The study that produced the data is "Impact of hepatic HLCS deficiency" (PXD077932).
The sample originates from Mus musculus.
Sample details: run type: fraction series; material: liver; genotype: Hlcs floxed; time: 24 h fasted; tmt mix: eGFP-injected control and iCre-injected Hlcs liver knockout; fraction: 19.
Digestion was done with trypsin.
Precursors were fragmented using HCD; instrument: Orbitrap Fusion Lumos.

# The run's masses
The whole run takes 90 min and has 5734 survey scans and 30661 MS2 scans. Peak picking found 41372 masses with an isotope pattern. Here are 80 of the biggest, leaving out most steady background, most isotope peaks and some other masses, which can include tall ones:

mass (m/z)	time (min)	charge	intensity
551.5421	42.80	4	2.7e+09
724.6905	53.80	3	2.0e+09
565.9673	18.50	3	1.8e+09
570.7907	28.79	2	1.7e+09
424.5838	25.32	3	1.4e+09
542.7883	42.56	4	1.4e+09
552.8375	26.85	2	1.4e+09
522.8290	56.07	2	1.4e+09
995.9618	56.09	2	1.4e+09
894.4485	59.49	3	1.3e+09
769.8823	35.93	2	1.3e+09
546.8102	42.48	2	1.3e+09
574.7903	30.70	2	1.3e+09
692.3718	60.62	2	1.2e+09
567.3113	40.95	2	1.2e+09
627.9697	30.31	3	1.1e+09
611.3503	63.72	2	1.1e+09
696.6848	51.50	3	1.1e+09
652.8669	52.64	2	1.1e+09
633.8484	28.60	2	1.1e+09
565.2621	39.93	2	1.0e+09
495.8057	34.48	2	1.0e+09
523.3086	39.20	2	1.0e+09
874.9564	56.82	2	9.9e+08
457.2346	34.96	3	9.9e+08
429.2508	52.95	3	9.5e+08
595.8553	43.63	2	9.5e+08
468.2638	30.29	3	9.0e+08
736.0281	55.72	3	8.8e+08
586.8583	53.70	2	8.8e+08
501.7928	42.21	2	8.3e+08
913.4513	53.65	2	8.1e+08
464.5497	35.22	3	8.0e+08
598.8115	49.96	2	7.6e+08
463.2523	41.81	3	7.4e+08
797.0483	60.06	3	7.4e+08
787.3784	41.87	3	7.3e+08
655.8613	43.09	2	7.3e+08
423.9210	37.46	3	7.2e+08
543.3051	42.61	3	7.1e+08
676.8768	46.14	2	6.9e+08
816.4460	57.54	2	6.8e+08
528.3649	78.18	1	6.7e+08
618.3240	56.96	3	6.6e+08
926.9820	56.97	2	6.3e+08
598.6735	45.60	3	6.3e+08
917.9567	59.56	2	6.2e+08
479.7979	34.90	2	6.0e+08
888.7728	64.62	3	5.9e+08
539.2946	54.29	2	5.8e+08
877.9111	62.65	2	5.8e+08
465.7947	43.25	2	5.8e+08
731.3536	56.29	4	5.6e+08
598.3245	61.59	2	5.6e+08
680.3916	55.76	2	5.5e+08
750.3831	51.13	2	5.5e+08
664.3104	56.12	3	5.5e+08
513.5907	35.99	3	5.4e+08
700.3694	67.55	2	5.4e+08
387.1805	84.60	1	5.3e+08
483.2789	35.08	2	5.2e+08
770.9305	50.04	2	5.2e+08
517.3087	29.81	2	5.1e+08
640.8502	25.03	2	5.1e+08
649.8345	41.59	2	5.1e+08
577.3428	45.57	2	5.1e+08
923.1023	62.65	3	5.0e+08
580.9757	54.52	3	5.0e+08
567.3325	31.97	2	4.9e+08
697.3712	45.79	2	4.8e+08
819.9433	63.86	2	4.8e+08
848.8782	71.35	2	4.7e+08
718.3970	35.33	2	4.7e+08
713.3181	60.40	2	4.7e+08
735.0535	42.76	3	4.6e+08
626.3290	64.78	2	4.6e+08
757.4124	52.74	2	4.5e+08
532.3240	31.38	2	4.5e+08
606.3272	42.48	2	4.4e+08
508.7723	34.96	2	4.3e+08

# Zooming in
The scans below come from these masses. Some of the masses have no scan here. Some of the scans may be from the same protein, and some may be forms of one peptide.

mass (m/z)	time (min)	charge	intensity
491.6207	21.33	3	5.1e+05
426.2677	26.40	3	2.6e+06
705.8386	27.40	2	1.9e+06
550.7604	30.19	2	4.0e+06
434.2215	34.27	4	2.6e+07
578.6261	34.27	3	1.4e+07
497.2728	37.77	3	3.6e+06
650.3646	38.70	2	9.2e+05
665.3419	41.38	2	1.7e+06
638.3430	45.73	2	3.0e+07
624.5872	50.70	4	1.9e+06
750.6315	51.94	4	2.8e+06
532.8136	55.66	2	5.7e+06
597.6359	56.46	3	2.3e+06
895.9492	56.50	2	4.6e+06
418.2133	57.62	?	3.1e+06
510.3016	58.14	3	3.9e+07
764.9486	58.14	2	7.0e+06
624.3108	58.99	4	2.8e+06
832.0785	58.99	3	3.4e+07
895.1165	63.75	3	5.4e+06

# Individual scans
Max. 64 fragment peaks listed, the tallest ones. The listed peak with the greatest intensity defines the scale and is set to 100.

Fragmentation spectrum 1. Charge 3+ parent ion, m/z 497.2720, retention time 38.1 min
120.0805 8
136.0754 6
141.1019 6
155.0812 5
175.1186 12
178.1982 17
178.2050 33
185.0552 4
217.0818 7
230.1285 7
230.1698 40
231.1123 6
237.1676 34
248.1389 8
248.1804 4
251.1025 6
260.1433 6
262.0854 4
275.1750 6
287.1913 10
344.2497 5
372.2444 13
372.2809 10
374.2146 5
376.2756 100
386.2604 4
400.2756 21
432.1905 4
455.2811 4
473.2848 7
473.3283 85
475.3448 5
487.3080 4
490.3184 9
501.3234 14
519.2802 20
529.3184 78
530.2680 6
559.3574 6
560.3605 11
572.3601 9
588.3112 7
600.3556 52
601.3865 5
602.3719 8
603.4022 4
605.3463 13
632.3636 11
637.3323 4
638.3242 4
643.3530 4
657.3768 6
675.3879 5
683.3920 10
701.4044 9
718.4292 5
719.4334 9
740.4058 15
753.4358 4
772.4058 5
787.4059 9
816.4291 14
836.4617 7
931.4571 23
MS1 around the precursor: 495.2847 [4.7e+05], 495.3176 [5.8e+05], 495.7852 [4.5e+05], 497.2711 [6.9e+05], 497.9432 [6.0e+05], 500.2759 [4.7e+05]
Proposed sequence: (+229.16)-AAM(+15.99)LAAQDVAQR
Estimated probability: 85%
Runners-up: none of these [15%]
Marked peaks: 175.1186 -> y1+ +R, 374.2146 -> y3+ +AQ, 473.2848 -> y4+ +V, 588.3112 -> y5+ +D, 787.4059 -> y7+ +AQ, 372.2444 -> b2+ +(+229.16)-AA, 519.2802 -> b3+ +M(+15.99), 632.3636 -> b4+ +L, 455.2811 -> b3-CH4SO+, 344.2497 -> a2+, 230.1698 -> tag ion

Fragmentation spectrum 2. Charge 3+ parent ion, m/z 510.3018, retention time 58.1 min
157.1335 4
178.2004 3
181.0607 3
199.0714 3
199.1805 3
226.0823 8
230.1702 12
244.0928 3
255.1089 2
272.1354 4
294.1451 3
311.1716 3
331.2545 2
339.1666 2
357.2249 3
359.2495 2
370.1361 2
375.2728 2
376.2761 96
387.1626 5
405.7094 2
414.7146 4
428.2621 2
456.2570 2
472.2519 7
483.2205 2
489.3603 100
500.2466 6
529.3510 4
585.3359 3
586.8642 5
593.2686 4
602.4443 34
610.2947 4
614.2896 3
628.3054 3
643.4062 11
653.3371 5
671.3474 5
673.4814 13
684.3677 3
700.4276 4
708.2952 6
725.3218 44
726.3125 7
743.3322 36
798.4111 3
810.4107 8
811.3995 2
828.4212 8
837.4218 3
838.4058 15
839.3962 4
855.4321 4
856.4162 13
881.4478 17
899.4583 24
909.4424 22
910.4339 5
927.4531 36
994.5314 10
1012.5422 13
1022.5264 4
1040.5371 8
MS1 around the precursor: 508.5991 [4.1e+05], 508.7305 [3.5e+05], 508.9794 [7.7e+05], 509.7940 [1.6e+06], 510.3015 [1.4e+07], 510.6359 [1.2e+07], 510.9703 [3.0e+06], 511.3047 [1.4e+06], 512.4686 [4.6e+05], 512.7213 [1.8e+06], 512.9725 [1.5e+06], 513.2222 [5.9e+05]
Proposed sequence: ENLDRDIALLK(+229.16)
Estimated probability: 99%
Marked peaks: 376.2761 -> y1+ +K(+229.16), 489.3603 -> y2+ +L, 602.4443 -> y3+ +L, 673.4814 -> y4+ +A, 529.3510 -> y7++ +RDI, 586.8642 -> y8++ +D, 643.4062 -> y9++ +L, 700.4276 -> y10++ +N, 244.0928 -> b2+ +EN, 628.3054 -> b5+ +LDR, 743.3322 -> b6+ +D, 856.4162 -> b7+ +I, 927.4531 -> b8+ +A, 1040.5371 -> b9+ +L, 359.2495 -> y1-NH3+, 226.0823 -> b2-H2O+, 339.1666 -> b3-H2O+, 610.2947 -> b5-H2O+, 725.3218 -> b6-H2O+, 726.3125 -> b6-NH3+, 838.4058 -> b7-H2O+, 839.3962 -> b7-NH3+, 909.4424 -> b8-H2O+, 910.4339 -> b8-NH3+, 1022.5264 -> b9-H2O+, 828.4212 -> a7+, 899.4583 -> a8+, 1012.5422 -> a9+, 272.1354 -> int. DR, 387.1626 -> int. DRD, 456.2570 -> int. RDIA, 500.2466 -> int. LDRD, 230.1702 -> tag ion

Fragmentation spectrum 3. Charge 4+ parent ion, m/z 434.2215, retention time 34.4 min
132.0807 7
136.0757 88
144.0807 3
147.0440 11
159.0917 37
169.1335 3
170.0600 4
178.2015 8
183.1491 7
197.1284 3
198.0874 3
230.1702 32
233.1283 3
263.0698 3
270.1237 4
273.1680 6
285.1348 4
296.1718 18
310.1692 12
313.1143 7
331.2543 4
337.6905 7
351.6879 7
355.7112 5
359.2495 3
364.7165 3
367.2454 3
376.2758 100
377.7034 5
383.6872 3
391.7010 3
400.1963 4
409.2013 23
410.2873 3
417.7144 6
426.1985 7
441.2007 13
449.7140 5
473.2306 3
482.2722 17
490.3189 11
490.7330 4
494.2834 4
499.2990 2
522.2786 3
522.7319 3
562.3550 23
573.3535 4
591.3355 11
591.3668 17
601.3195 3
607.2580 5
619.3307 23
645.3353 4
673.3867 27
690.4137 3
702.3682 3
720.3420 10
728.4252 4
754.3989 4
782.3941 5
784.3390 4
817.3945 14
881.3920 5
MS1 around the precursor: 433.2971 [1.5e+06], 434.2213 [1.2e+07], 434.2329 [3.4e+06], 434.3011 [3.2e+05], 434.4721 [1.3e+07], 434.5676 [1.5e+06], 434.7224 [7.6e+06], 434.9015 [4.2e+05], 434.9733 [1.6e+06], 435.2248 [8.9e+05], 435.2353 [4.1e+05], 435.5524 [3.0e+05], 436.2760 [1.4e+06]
Proposed sequence: YPIRDHM(+15.99)DQWK(+229.16)
Estimated probability: 99%
Marked peaks: 376.2758 -> y1+ +K(+229.16), 562.3550 -> y2+ +W, 690.4137 -> y3+ +Q, 645.3353 -> b5+, 782.3941 -> b6+ +H, 391.7010 -> b6++, 522.7319 -> b8++ +M(+15.99)D, 359.2495 -> y1-NH3+, 273.1680 -> y2-NH3++, 673.3867 -> y3-NH3+, 233.1283 -> a2+, 754.3989 -> a6+, 263.0698 -> int. M(+15.99)D, 367.2454 -> int. PIR, 482.2722 -> int. PIRD, 522.2786 -> int. IRDH, 619.3307 -> int. PIRDH, 136.0757 -> imm(Y), 159.0917 -> imm(W), 230.1702 -> tag ion

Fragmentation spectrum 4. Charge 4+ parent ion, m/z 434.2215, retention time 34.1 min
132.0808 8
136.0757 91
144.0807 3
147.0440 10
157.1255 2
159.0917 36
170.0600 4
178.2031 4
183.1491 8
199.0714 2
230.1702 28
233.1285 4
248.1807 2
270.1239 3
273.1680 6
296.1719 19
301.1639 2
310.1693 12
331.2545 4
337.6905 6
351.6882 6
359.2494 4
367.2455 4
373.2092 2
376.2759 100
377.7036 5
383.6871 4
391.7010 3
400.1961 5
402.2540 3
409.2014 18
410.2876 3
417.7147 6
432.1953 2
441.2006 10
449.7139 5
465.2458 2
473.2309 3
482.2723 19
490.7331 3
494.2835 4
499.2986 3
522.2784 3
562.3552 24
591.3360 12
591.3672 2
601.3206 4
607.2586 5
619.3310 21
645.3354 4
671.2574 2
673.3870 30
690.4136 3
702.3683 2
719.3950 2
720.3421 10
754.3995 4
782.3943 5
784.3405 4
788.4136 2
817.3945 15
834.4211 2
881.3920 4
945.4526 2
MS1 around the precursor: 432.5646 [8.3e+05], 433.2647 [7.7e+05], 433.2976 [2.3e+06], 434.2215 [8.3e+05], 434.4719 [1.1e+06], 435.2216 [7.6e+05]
Same precursor as scan 3 and at about the same time. Recurring here: that scan's b5+, b6+, b6++, y1+, y2+ and y3+.
Proposed sequence: YPIRDHM(+15.99)DQWK(+229.16)
Estimated probability: 99%
Marked peaks: 376.2759 -> y1+ +K(+229.16), 562.3552 -> y2+ +W, 690.4136 -> y3+ +Q, 645.3354 -> b5+, 782.3943 -> b6+ +H, 391.7010 -> b6++, 359.2494 -> y1-NH3+, 273.1680 -> y2-NH3++, 673.3870 -> y3-NH3+, 788.4136 -> y4-NH3+, 233.1285 -> a2+, 754.3995 -> a6+, 367.2455 -> int. PIR, 482.2723 -> int. PIRD, 522.2784 -> int. IRDH, 619.3310 -> int. PIRDH, 136.0757 -> imm(Y), 159.0917 -> imm(W), 230.1702 -> tag ion

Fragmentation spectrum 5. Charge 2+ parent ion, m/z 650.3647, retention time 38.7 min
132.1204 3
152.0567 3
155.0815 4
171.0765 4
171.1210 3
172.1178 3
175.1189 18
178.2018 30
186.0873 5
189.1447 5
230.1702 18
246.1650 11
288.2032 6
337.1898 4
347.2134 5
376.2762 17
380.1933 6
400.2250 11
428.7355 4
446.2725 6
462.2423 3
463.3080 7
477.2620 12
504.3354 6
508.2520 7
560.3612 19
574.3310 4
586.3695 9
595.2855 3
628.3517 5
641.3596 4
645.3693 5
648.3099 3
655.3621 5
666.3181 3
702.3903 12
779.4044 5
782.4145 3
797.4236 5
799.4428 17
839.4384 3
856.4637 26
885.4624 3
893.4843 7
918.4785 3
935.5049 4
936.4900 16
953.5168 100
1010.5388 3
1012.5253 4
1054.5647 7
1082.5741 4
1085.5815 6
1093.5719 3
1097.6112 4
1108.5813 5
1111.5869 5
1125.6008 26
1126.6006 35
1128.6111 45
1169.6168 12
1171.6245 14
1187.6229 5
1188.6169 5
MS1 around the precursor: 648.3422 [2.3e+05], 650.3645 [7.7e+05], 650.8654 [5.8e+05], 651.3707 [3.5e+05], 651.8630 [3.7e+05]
Proposed sequence: unidentified

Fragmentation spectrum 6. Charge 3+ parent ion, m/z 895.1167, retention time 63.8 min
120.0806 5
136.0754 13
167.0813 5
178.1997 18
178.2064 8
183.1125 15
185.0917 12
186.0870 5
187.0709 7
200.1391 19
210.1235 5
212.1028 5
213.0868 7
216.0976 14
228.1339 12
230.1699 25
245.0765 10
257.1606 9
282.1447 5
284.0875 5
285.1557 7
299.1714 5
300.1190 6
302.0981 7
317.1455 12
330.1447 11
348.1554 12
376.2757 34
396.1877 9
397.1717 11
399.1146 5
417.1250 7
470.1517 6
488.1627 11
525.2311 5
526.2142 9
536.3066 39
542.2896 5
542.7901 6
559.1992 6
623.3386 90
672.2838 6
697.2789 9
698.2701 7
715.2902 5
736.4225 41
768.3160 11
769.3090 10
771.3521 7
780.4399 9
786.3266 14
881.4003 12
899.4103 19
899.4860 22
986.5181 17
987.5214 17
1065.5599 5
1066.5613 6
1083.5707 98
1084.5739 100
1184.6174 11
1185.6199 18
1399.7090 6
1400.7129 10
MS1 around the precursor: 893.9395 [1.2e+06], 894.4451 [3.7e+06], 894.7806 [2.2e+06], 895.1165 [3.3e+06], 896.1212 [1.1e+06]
Proposed sequence: (+229.16)-ADEGDALVAGGVSQTPSYLSC(+57.02)K(+229.16)
Estimated probability: 90%
Marked peaks: 376.2757 -> y1+ +K(+229.16), 536.3066 -> y2+ +C(+57.02), 623.3386 -> y3+ +S, 736.4225 -> y4+ +L, 899.4860 -> y5+ +Y, 986.5181 -> y6+ +S, 1083.5707 -> y7+ +P, 542.2896 -> y7++, 1184.6174 -> y8+ +T, 1399.7090 -> y10+ +SQ, 1065.5599 -> y7-H2O+, 186.0870 -> int. AGG, 228.1339 -> int. VAG, 284.0875 -> int. DEG-H2O, 285.1557 -> int. VAGG, 302.0981 -> int. DEG, 317.1455 -> int. SQT, 330.1447 -> int. PSY-H2O, 348.1554 -> int. PSY, 417.1250 -> int. DEGD, 136.0754 -> imm(Y), 230.1699 -> tag ion, 542.7901 -> y7++ 13C, 987.5214 -> y6+ 13C, 1066.5613 -> y7-H2O+ 13C, 1084.5739 -> y7+ 13C

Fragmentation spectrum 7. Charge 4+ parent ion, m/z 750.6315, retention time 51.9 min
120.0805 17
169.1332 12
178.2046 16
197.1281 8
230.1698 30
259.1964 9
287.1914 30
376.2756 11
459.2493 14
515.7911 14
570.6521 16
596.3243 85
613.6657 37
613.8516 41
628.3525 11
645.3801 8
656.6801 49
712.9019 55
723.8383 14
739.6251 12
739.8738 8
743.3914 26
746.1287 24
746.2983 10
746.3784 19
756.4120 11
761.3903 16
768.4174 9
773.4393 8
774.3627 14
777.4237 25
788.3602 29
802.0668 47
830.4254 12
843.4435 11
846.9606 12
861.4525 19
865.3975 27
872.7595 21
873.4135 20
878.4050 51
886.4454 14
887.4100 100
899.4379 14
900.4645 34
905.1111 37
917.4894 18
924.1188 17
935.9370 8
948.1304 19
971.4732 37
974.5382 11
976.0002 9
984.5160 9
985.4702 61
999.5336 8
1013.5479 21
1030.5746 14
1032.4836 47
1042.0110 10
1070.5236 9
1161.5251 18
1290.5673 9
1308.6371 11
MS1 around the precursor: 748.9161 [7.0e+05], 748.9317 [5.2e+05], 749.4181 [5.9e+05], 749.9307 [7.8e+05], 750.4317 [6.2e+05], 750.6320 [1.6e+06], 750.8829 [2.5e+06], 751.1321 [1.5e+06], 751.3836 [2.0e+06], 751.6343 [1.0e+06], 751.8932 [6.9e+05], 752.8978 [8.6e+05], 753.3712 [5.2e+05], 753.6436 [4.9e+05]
Proposed sequence: (+229.16)-GPPDFSSDEEREPTPVLGSGASVGR(+14.02)GR
Estimated probability: 75%
Runners-up: (+229.16)-GPPDFSSDEEREPTPVLGSGASVGRGR(+14.02) [5%]; none of these [20%]
Localization is not certain.
Marked peaks (best match): 645.3801 -> y6+, 773.4393 -> y8+ +GA, 917.4894 -> y10+ +GS, 459.2493 -> y10++, 1030.5746 -> y11+ +L, 515.7911 -> y11++, 613.8516 -> y13++ +PV, 712.9019 -> y15++ +PT, 777.4237 -> y16++ +E, 570.6521 -> y17+++ +R, 613.6657 -> y18+++ +E, 984.5160 -> y19++ +E, 656.6801 -> y19+++, 802.0668 -> y23+++, 1308.6371 -> y25++ +PD, 872.7595 -> y25+++, 905.1111 -> y26+++ +P, 287.1914 -> b1+ +(+229.16)-G, 596.3243 -> b4+ +PPD, 743.3914 -> b5+ +F, 830.4254 -> b6+ +S, 1032.4836 -> b8+ +SD, 1161.5251 -> b9+ +E, 1290.5673 -> b10+ +E, 723.8383 -> b11++ +R, 788.3602 -> b12++ +E, 887.4100 -> b14++ +PT, 935.9370 -> b15++ +P, 985.4702 -> b16++ +V, 1042.0110 -> b17++ +L, 1070.5236 -> b18++ +G, 628.3525 -> y6-NH3+, 756.4120 -> y8-NH3+, 843.4435 -> y9-NH3+, 900.4645 -> y10-NH3+, 1013.5479 -> y11-NH3+, 768.4174 -> y16-H2O++, 846.9606 -> y17-NH3++, 976.0002 -> y19-NH3++, 899.4379 -> b7-H2O+, 878.4050 -> b14-H2O++, 259.1964 -> a1+, 746.1287 -> prec-H2O++++, 746.3784 -> prec-NH3++++, 169.1332 -> int. PV-CO, 197.1281 -> int. PV, 120.0805 -> imm(F), 230.1698 -> tag ion

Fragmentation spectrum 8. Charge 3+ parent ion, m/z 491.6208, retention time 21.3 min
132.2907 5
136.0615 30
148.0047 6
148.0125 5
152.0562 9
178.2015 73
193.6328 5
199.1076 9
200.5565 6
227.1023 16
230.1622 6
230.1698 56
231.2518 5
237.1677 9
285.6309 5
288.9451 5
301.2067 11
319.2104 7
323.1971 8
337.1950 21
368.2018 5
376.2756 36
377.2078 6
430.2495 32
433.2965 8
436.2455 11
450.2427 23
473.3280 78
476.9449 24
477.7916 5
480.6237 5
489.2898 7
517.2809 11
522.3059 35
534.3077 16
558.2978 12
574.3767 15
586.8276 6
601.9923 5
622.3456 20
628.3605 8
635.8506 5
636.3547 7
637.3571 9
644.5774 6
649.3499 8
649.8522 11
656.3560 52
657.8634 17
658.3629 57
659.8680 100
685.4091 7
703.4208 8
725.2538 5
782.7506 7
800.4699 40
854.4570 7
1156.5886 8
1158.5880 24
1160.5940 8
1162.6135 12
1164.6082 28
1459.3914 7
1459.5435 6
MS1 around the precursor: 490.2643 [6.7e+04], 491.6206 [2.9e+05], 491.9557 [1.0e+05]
Proposed sequence: (+229.16)-AESRPETPK(+229.16)
Estimated probability: 99%
Marked peaks: 376.2756 -> y1+ +K(+229.16), 473.3280 -> y2+ +P, 237.1677 -> y2++, 574.3767 -> y3+ +T, 703.4208 -> y4+ +E, 800.4699 -> y5+ +P, 522.3059 -> y7++ +SR, 586.8276 -> y8++ +E, 301.2067 -> b1+ +(+229.16)-A, 430.2495 -> b2+ +E, 517.2809 -> b3+ +S, 337.1950 -> b4++ +R, 450.2427 -> b6++ +PE, 685.4091 -> y4-H2O+, 656.3560 -> b4-NH3+, 377.2078 -> b5-NH3++, 489.2898 -> a3+, 230.1698 -> tag ion

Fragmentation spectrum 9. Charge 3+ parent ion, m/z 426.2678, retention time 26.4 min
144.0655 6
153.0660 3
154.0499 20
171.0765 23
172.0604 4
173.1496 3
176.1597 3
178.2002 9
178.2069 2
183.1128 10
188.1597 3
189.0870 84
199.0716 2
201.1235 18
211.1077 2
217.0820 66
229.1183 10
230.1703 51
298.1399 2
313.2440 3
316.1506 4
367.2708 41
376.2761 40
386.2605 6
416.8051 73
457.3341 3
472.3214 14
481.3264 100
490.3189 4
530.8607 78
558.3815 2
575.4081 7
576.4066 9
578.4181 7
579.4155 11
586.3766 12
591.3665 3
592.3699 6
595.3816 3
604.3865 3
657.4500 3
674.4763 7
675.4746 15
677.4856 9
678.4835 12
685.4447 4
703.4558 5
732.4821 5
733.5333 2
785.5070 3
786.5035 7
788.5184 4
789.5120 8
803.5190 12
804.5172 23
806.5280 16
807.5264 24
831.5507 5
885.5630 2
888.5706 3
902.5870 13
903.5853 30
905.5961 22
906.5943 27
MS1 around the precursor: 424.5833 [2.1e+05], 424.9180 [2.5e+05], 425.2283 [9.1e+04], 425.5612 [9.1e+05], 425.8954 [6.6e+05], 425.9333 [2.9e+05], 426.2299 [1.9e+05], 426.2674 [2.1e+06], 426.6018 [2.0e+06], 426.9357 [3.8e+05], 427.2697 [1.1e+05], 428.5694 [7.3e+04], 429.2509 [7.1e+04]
Proposed sequence: SEVEVK(+229.16)K(+229.16)
Estimated probability: 99%
Marked peaks: 376.2761 -> y1+ +K(+229.16), 733.5333 -> y2+ +K(+229.16), 367.2708 -> y2++, 416.8051 -> y3++ +V, 481.3264 -> y4++ +E, 530.8607 -> y5++ +V, 595.3816 -> y6++ +E, 217.0820 -> b2+ +SE, 316.1506 -> b3+ +V, 472.3214 -> y4-H2O++, 586.3766 -> y6-H2O++, 199.0716 -> b2-H2O+, 298.1399 -> b3-H2O+, 189.0870 -> a2+, 201.1235 -> int. EV-CO, 211.1077 -> int. EV-H2O, 229.1183 -> int. EV, 457.3341 -> int. VK(+229.16), 685.4447 -> int. VEVK(+229.16), 230.1703 -> tag ion

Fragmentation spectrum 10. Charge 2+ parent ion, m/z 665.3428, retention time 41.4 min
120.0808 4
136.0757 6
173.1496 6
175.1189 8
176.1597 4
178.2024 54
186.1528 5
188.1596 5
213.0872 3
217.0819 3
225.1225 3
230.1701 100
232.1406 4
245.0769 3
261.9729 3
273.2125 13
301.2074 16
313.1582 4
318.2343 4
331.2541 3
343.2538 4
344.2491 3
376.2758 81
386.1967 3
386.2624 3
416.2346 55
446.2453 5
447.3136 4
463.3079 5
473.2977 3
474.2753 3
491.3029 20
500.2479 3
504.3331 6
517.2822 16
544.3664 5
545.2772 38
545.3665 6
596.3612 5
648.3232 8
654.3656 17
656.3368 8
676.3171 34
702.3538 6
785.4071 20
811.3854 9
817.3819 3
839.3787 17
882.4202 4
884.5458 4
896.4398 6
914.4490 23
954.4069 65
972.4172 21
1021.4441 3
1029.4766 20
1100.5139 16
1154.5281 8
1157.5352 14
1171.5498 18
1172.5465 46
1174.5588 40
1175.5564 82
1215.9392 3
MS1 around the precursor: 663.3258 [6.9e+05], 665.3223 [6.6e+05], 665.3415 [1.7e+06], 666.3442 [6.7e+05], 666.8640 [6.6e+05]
Proposed sequence: (+229.16)-ADEMYDK(+229.16)
Estimated probability: 99%
Marked peaks: 376.2758 -> y1+ +K(+229.16), 491.3029 -> y2+ +D, 654.3656 -> y3+ +Y, 785.4071 -> y4+ +M, 914.4490 -> y5+ +E, 1029.4766 -> y6+ +D, 301.2074 -> b1+ +(+229.16)-A, 416.2346 -> b2+ +D, 545.2772 -> b3+ +E, 676.3171 -> b4+ +M, 839.3787 -> b5+ +Y, 954.4069 -> b6+ +D, 474.2753 -> y2-NH3+, 896.4398 -> y5-H2O+, 273.2125 -> a1+, 517.2822 -> a3+, 648.3232 -> a4+, 811.3854 -> a5+, 656.3368 -> prec-H2O++, 217.0819 -> int. DE-CO, 245.0769 -> int. DE, 136.0757 -> imm(Y), 230.1701 -> tag ion

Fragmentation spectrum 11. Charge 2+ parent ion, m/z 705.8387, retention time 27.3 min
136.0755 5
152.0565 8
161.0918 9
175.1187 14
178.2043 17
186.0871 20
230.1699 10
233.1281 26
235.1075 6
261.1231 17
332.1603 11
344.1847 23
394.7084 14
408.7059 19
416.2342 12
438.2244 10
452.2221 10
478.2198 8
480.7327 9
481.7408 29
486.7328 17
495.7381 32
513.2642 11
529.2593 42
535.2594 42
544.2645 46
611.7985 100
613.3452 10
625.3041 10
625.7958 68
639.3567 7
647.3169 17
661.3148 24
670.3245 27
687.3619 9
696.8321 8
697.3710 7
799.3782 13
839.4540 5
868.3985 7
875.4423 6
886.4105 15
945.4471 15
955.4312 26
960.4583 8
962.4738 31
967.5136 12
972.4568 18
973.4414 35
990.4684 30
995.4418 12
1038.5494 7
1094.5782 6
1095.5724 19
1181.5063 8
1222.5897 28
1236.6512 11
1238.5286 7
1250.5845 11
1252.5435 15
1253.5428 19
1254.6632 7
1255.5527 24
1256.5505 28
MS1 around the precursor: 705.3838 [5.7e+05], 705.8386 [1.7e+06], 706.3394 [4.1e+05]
Proposed sequence: (+229.16)-ADRDESSPYAA
Estimated probability: 99%
Marked peaks: 161.0918 -> y2+ +AA, 995.4418 -> y9+, 416.2342 -> b2+ +(+229.16)-AD, 687.3619 -> b4+ +RD, 408.7059 -> b5++ +E, 452.2221 -> b6++ +S, 990.4684 -> b7+ +S, 495.7381 -> b7++, 544.2645 -> b8++ +P, 1250.5845 -> b9+ +Y, 625.7958 -> b9++, 661.3148 -> b10++ +A, 799.3782 -> b5-NH3+, 886.4105 -> b6-NH3+, 972.4568 -> b7-H2O+, 973.4414 -> b7-NH3+, 486.7328 -> b7-H2O++, 535.2594 -> b8-H2O++, 962.4738 -> a7+, 1222.5897 -> a9+, 696.8321 -> prec-H2O++, 332.1603 -> int. PYA, 136.0755 -> imm(Y), 230.1699 -> tag ion

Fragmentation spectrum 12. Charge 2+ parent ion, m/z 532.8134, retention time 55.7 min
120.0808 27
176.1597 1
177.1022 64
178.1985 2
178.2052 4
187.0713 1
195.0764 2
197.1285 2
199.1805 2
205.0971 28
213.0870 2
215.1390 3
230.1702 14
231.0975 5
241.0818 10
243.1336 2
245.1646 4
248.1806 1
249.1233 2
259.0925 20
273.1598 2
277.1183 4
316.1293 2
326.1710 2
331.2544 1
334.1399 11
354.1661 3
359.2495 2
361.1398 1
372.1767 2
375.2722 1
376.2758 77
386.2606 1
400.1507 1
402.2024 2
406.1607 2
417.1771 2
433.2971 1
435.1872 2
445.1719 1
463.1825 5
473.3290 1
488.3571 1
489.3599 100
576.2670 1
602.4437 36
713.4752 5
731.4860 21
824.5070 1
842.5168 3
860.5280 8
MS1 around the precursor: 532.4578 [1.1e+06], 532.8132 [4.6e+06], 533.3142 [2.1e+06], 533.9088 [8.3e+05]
Proposed sequence: GFEEIIK(+229.16)
Estimated probability: 98%
Marked peaks: 376.2758 -> y1+ +K(+229.16), 489.3599 -> y2+ +I, 602.4437 -> y3+ +I, 731.4860 -> y4+ +E, 860.5280 -> y5+ +E, 205.0971 -> b2+ +GF, 334.1399 -> b3+ +E, 463.1825 -> b4+ +E, 576.2670 -> b5+ +I, 359.2495 -> y1-NH3+, 713.4752 -> y4-H2O+, 842.5168 -> y5-H2O+, 316.1293 -> b3-H2O+, 445.1719 -> b4-H2O+, 177.1022 -> a2+, 435.1872 -> a4+, 215.1390 -> int. EI-CO, 231.0975 -> int. EE-CO, 241.0818 -> int. EE-H2O, 243.1336 -> int. EI, 249.1233 -> int. FE-CO, 259.0925 -> int. EE, 277.1183 -> int. FE, 354.1661 -> int. EEI-H2O, 372.1767 -> int. EEI, 406.1607 -> int. FEE, 120.0808 -> imm(F), 230.1702 -> tag ion

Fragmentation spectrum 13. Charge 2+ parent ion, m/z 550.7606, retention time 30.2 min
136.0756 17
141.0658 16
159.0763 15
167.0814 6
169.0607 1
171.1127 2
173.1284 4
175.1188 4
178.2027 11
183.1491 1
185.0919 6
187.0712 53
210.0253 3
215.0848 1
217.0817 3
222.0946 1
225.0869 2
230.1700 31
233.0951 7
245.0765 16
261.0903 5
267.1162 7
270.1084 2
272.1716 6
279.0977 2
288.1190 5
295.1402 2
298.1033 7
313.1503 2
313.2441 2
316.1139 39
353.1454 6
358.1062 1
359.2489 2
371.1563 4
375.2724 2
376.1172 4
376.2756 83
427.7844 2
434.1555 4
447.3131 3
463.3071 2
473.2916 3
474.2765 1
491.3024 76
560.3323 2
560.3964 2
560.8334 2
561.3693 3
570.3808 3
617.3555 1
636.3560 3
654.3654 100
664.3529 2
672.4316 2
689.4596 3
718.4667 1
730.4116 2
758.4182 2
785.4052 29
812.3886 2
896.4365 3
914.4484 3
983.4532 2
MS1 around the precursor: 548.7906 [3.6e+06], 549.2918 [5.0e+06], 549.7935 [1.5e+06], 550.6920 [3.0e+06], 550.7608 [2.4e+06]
Against scan 10, this peptide measures about 229.16 Da lighter. Recurring here: scan 10's y1+, y2+, y3+, y4+ and y5+. Moved by the same mass: scan 10's b2+ to 187.0712, b3+ to 316.1139.
Proposed sequence: ADEMYDK(+229.16)
Estimated probability: 98%
Marked peaks: 376.2756 -> y1+ +K(+229.16), 491.3024 -> y2+ +D, 654.3654 -> y3+ +Y, 785.4052 -> y4+ +M, 914.4484 -> y5+ +E, 187.0712 -> b2+ +AD, 316.1139 -> b3+ +E, 359.2489 -> y1-NH3+, 473.2916 -> y2-H2O+, 474.2765 -> y2-NH3+, 636.3560 -> y3-H2O+, 896.4365 -> y5-H2O+, 169.0607 -> b2-H2O+, 298.1033 -> b3-H2O+, 159.0763 -> a2+, 288.1190 -> a3+, 217.0817 -> int. DE-CO, 233.0951 -> int. EM-CO, 245.0765 -> int. DE, 261.0903 -> int. EM, 279.0977 -> int. YD, 358.1062 -> int. DEM-H2O, 376.1172 -> int. DEM, 136.0756 -> imm(Y), 230.1700 -> tag ion

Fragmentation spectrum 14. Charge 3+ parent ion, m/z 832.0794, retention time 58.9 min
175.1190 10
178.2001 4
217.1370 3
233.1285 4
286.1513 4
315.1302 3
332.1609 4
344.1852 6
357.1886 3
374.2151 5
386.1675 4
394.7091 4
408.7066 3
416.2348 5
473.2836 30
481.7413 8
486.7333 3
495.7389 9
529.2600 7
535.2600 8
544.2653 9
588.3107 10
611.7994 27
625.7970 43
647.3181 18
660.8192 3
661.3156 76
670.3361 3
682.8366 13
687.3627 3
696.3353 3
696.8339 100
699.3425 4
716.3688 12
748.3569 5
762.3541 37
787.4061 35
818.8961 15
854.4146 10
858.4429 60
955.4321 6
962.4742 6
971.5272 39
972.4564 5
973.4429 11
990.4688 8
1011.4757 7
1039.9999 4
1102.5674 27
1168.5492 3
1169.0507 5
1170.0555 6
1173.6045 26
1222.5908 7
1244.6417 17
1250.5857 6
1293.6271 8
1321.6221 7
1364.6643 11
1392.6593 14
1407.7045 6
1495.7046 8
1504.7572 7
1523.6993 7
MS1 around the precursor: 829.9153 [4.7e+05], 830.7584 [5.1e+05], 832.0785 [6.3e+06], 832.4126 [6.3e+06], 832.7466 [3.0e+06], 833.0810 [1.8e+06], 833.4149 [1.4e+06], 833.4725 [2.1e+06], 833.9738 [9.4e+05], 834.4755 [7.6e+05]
Compared with scan 11, this peptide measures about 1083.55 Da heavier. Shared peaks include that scan's b4+, b5++, b7+, b7++, b8++, b9+, b9++ and b10++. Shifted by that mass: scan 11's y2+ to 1244.6417 (y12+ here).
Proposed sequence: (+229.16)-ADRDESSPYAAMLAAQDVAQR
Estimated probability: 99%
Marked peaks: 175.1190 -> y1+ +R, 374.2151 -> y3+ +AQ, 473.2836 -> y4+ +V, 588.3107 -> y5+ +D, 716.3688 -> y6+ +Q, 787.4061 -> y7+ +A, 858.4429 -> y8+ +A, 971.5272 -> y9+ +L, 1102.5674 -> y10+ +M, 1173.6045 -> y11+ +A, 1244.6417 -> y12+ +A, 1407.7045 -> y13+ +Y, 1504.7572 -> y14+ +P, 1039.9999 -> y19++, 416.2348 -> b2+ +(+229.16)-AD, 687.3627 -> b4+ +RD, 344.1852 -> b4++, 408.7066 -> b5++ +E, 990.4688 -> b7+ +SS, 495.7389 -> b7++, 544.2653 -> b8++ +P, 1250.5857 -> b9+ +Y, 625.7970 -> b9++, 1321.6221 -> b10+ +A, 661.3156 -> b10++, 1392.6593 -> b11+ +A, 696.8339 -> b11++, 1523.6993 -> b12+ +M, 762.3541 -> b12++, 818.8961 -> b13++ +L, 854.4146 -> b14++ +A, 1011.4757 -> b17++ +AQD, 286.1513 -> y2-NH3+, 357.1886 -> y3-NH3+, 699.3425 -> y6-NH3+, 670.3361 -> b4-NH3+, 972.4564 -> b7-H2O+, 973.4429 -> b7-NH3+, 486.7333 -> b7-H2O++, 535.2600 -> b8-H2O++, 962.4742 -> a7+, 1222.5908 -> a9+, 1293.6271 -> a10+, 1364.6643 -> a11+, 1495.7046 -> a12+, 315.1302 -> int. AQD, 332.1609 -> int. PYA, 386.1675 -> int. AAQD, 647.3181 -> int. PYAAML

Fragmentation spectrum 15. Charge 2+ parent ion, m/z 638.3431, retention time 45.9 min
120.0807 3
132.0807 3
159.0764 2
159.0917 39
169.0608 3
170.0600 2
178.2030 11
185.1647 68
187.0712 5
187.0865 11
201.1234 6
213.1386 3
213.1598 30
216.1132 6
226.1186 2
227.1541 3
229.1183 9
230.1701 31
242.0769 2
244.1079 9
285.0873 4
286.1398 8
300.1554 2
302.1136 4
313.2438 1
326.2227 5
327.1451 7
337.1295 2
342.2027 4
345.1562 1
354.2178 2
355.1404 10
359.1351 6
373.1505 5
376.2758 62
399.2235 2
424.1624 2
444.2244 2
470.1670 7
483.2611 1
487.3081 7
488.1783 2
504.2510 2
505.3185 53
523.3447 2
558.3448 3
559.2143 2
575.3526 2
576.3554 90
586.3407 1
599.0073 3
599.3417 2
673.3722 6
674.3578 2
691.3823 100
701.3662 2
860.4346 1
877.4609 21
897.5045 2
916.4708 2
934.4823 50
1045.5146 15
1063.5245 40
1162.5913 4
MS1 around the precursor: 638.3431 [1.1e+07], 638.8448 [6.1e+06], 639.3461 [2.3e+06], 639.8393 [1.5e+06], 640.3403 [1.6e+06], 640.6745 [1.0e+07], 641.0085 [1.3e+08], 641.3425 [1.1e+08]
Proposed sequence: IVEGWDAEK(+229.16)
Estimated probability: 99%
Marked peaks: 376.2758 -> y1+ +K(+229.16), 505.3185 -> y2+ +E, 576.3554 -> y3+ +A, 691.3823 -> y4+ +D, 877.4609 -> y5+ +W, 934.4823 -> y6+ +G, 1063.5245 -> y7+ +E, 1162.5913 -> y8+ +V, 213.1598 -> b2+ +IV, 342.2027 -> b3+ +E, 399.2235 -> b4+ +G, 487.3081 -> y2-H2O+, 558.3448 -> y3-H2O+, 673.3722 -> y4-H2O+, 674.3578 -> y4-NH3+, 860.4346 -> y5-NH3+, 916.4708 -> y6-H2O+, 1045.5146 -> y7-H2O+, 185.1647 -> a2+, 159.0764 -> int. EG-CO, 169.0608 -> int. EG-H2O, 187.0712 -> int. EG, 201.1234 -> int. VE-CO, 216.1132 -> int. GW-CO, 229.1183 -> int. VE, 244.1079 -> int. GW, 286.1398 -> int. VEG, 302.1136 -> int. WD, 355.1404 -> int. EGW-H2O, 359.1351 -> int. GWD, 373.1505 -> int. EGW, 488.1783 -> int. EGWD, 159.0917 -> imm(W), 230.1701 -> tag ion

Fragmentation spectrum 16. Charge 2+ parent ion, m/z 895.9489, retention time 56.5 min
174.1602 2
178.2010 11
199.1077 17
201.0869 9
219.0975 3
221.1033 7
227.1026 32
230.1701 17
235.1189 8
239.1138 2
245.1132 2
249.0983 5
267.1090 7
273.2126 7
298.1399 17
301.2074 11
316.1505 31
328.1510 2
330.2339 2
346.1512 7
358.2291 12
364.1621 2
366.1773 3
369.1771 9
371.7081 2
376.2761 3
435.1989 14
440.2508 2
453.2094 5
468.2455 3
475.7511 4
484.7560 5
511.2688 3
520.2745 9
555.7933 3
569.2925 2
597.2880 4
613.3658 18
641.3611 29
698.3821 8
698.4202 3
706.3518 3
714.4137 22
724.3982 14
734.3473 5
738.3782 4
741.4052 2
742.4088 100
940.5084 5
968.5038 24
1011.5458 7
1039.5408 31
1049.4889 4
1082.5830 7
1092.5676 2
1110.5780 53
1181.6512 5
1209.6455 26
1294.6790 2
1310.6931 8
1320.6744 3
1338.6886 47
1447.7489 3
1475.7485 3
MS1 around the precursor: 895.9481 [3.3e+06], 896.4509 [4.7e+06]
Proposed sequence: (+229.16)-AGPWTPEAAVEHPEA
Estimated probability: 99%
Marked peaks: 219.0975 -> y2+ +EA, 316.1505 -> y3+ +P, 453.2094 -> y4+ +H, 1049.4889 -> y10+, 301.2074 -> b1+ +(+229.16)-A, 358.2291 -> b2+ +G, 641.3611 -> b4+ +PW, 742.4088 -> b5+ +T, 968.5038 -> b7+ +PE, 1039.5408 -> b8+ +A, 1110.5780 -> b9+ +A, 1209.6455 -> b10+ +V, 1338.6886 -> b11+ +E, 1475.7485 -> b12+ +H, 738.3782 -> b12++, 201.0869 -> y2-H2O+, 298.1399 -> y3-H2O+, 435.1989 -> y4-H2O+, 734.3473 -> y7-H2O+, 724.3982 -> b5-H2O+, 1092.5676 -> b9-H2O+, 1320.6744 -> b11-H2O+, 273.2126 -> a1+, 330.2339 -> a2+, 613.3658 -> a4+, 714.4137 -> a5+, 940.5084 -> a7+, 1011.5458 -> a8+, 1082.5830 -> a9+, 1181.6512 -> a10+, 1310.6931 -> a11+, 1447.7489 -> a12+, 199.1077 -> int. TP, 227.1026 -> int. PE, 235.1189 -> int. HP, 239.1138 -> int. EH-CO, 249.0983 -> int. EH-H2O, 267.1090 -> int. EH, 328.1510 -> int. TPE, 346.1512 -> int. EHP-H2O, 364.1621 -> int. EHP, 366.1773 -> int. VEH, 369.1771 -> int. PEAA, 468.2455 -> int. PEAAV, 597.2880 -> int. PEAAVE, 230.1701 -> tag ion

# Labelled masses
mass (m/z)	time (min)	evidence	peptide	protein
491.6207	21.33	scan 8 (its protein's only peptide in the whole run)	(+229.16)-AESRPETPK(+229.16)	Nipbl (rests on one peptide)
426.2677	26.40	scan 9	SEVEVK(+229.16)K(+229.16)	Bhmt
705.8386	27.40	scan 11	(+229.16)-ADRDESSPYAA	Rps14
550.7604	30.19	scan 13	ADEMYDK(+229.16)	Tomm70
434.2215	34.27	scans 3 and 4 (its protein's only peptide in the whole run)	YPIRDHM(+15.99)DQWK(+229.16)	Cyp27a1 (rests on one peptide)
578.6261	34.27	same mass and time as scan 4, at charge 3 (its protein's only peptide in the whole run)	YPIRDHM(+15.99)DQWK(+229.16)	Cyp27a1 (rests on one peptide)
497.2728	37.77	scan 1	(+229.16)-AAM(+15.99)LAAQDVAQR	Rps14
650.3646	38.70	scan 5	no label	-
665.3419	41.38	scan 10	(+229.16)-ADEMYDK(+229.16)	Tomm70
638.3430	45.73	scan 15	IVEGWDAEK(+229.16)	F2
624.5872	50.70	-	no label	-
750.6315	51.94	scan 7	(+229.16)-GPPDFSSDEEREPTPVLGSGASVGR(+14.02)GR (site uncertain)	Tmpo
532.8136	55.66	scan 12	GFEEIIK(+229.16)	Tomm70
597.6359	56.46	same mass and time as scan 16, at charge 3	(+229.16)-AGPWTPEAAVEHPEA	Bhmt
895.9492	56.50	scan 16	(+229.16)-AGPWTPEAAVEHPEA	Bhmt
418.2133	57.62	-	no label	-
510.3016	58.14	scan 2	ENLDRDIALLK(+229.16)	F2
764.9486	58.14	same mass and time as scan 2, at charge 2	ENLDRDIALLK(+229.16)	F2
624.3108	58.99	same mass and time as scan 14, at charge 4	(+229.16)-ADRDESSPYAAMLAAQDVAQR	Rps14
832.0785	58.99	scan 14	(+229.16)-ADRDESSPYAAMLAAQDVAQR	Rps14
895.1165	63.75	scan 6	(+229.16)-ADEGDALVAGGVSQTPSYLSC(+57.02)K(+229.16)	Bhmt

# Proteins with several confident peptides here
- Scans 1, 11 and 14: 3 peptides of Small ribosomal subunit protein uS11 (Rps14, P62264). These scans cover residues 64-84 of its 151 residues.
- Scans 2 and 15: 2 peptides of Prothrombin (F2, P19221). These scans cover residues 361-369 and 454-464 of its 618 residues.
- Scans 6, 9 and 16: 3 peptides of Betaine--homocysteine S-methyltransferase 1 (Bhmt, O35490). These scans cover residues 41-55 and 111-139 of its 407 residues.
- Scans 10, 12 and 13: 2 peptides of Mitochondrial import receptor subunit TOM70 (Tomm70, Q9CZW5). These scans cover residues 467-473 and 498-504 of its 611 residues.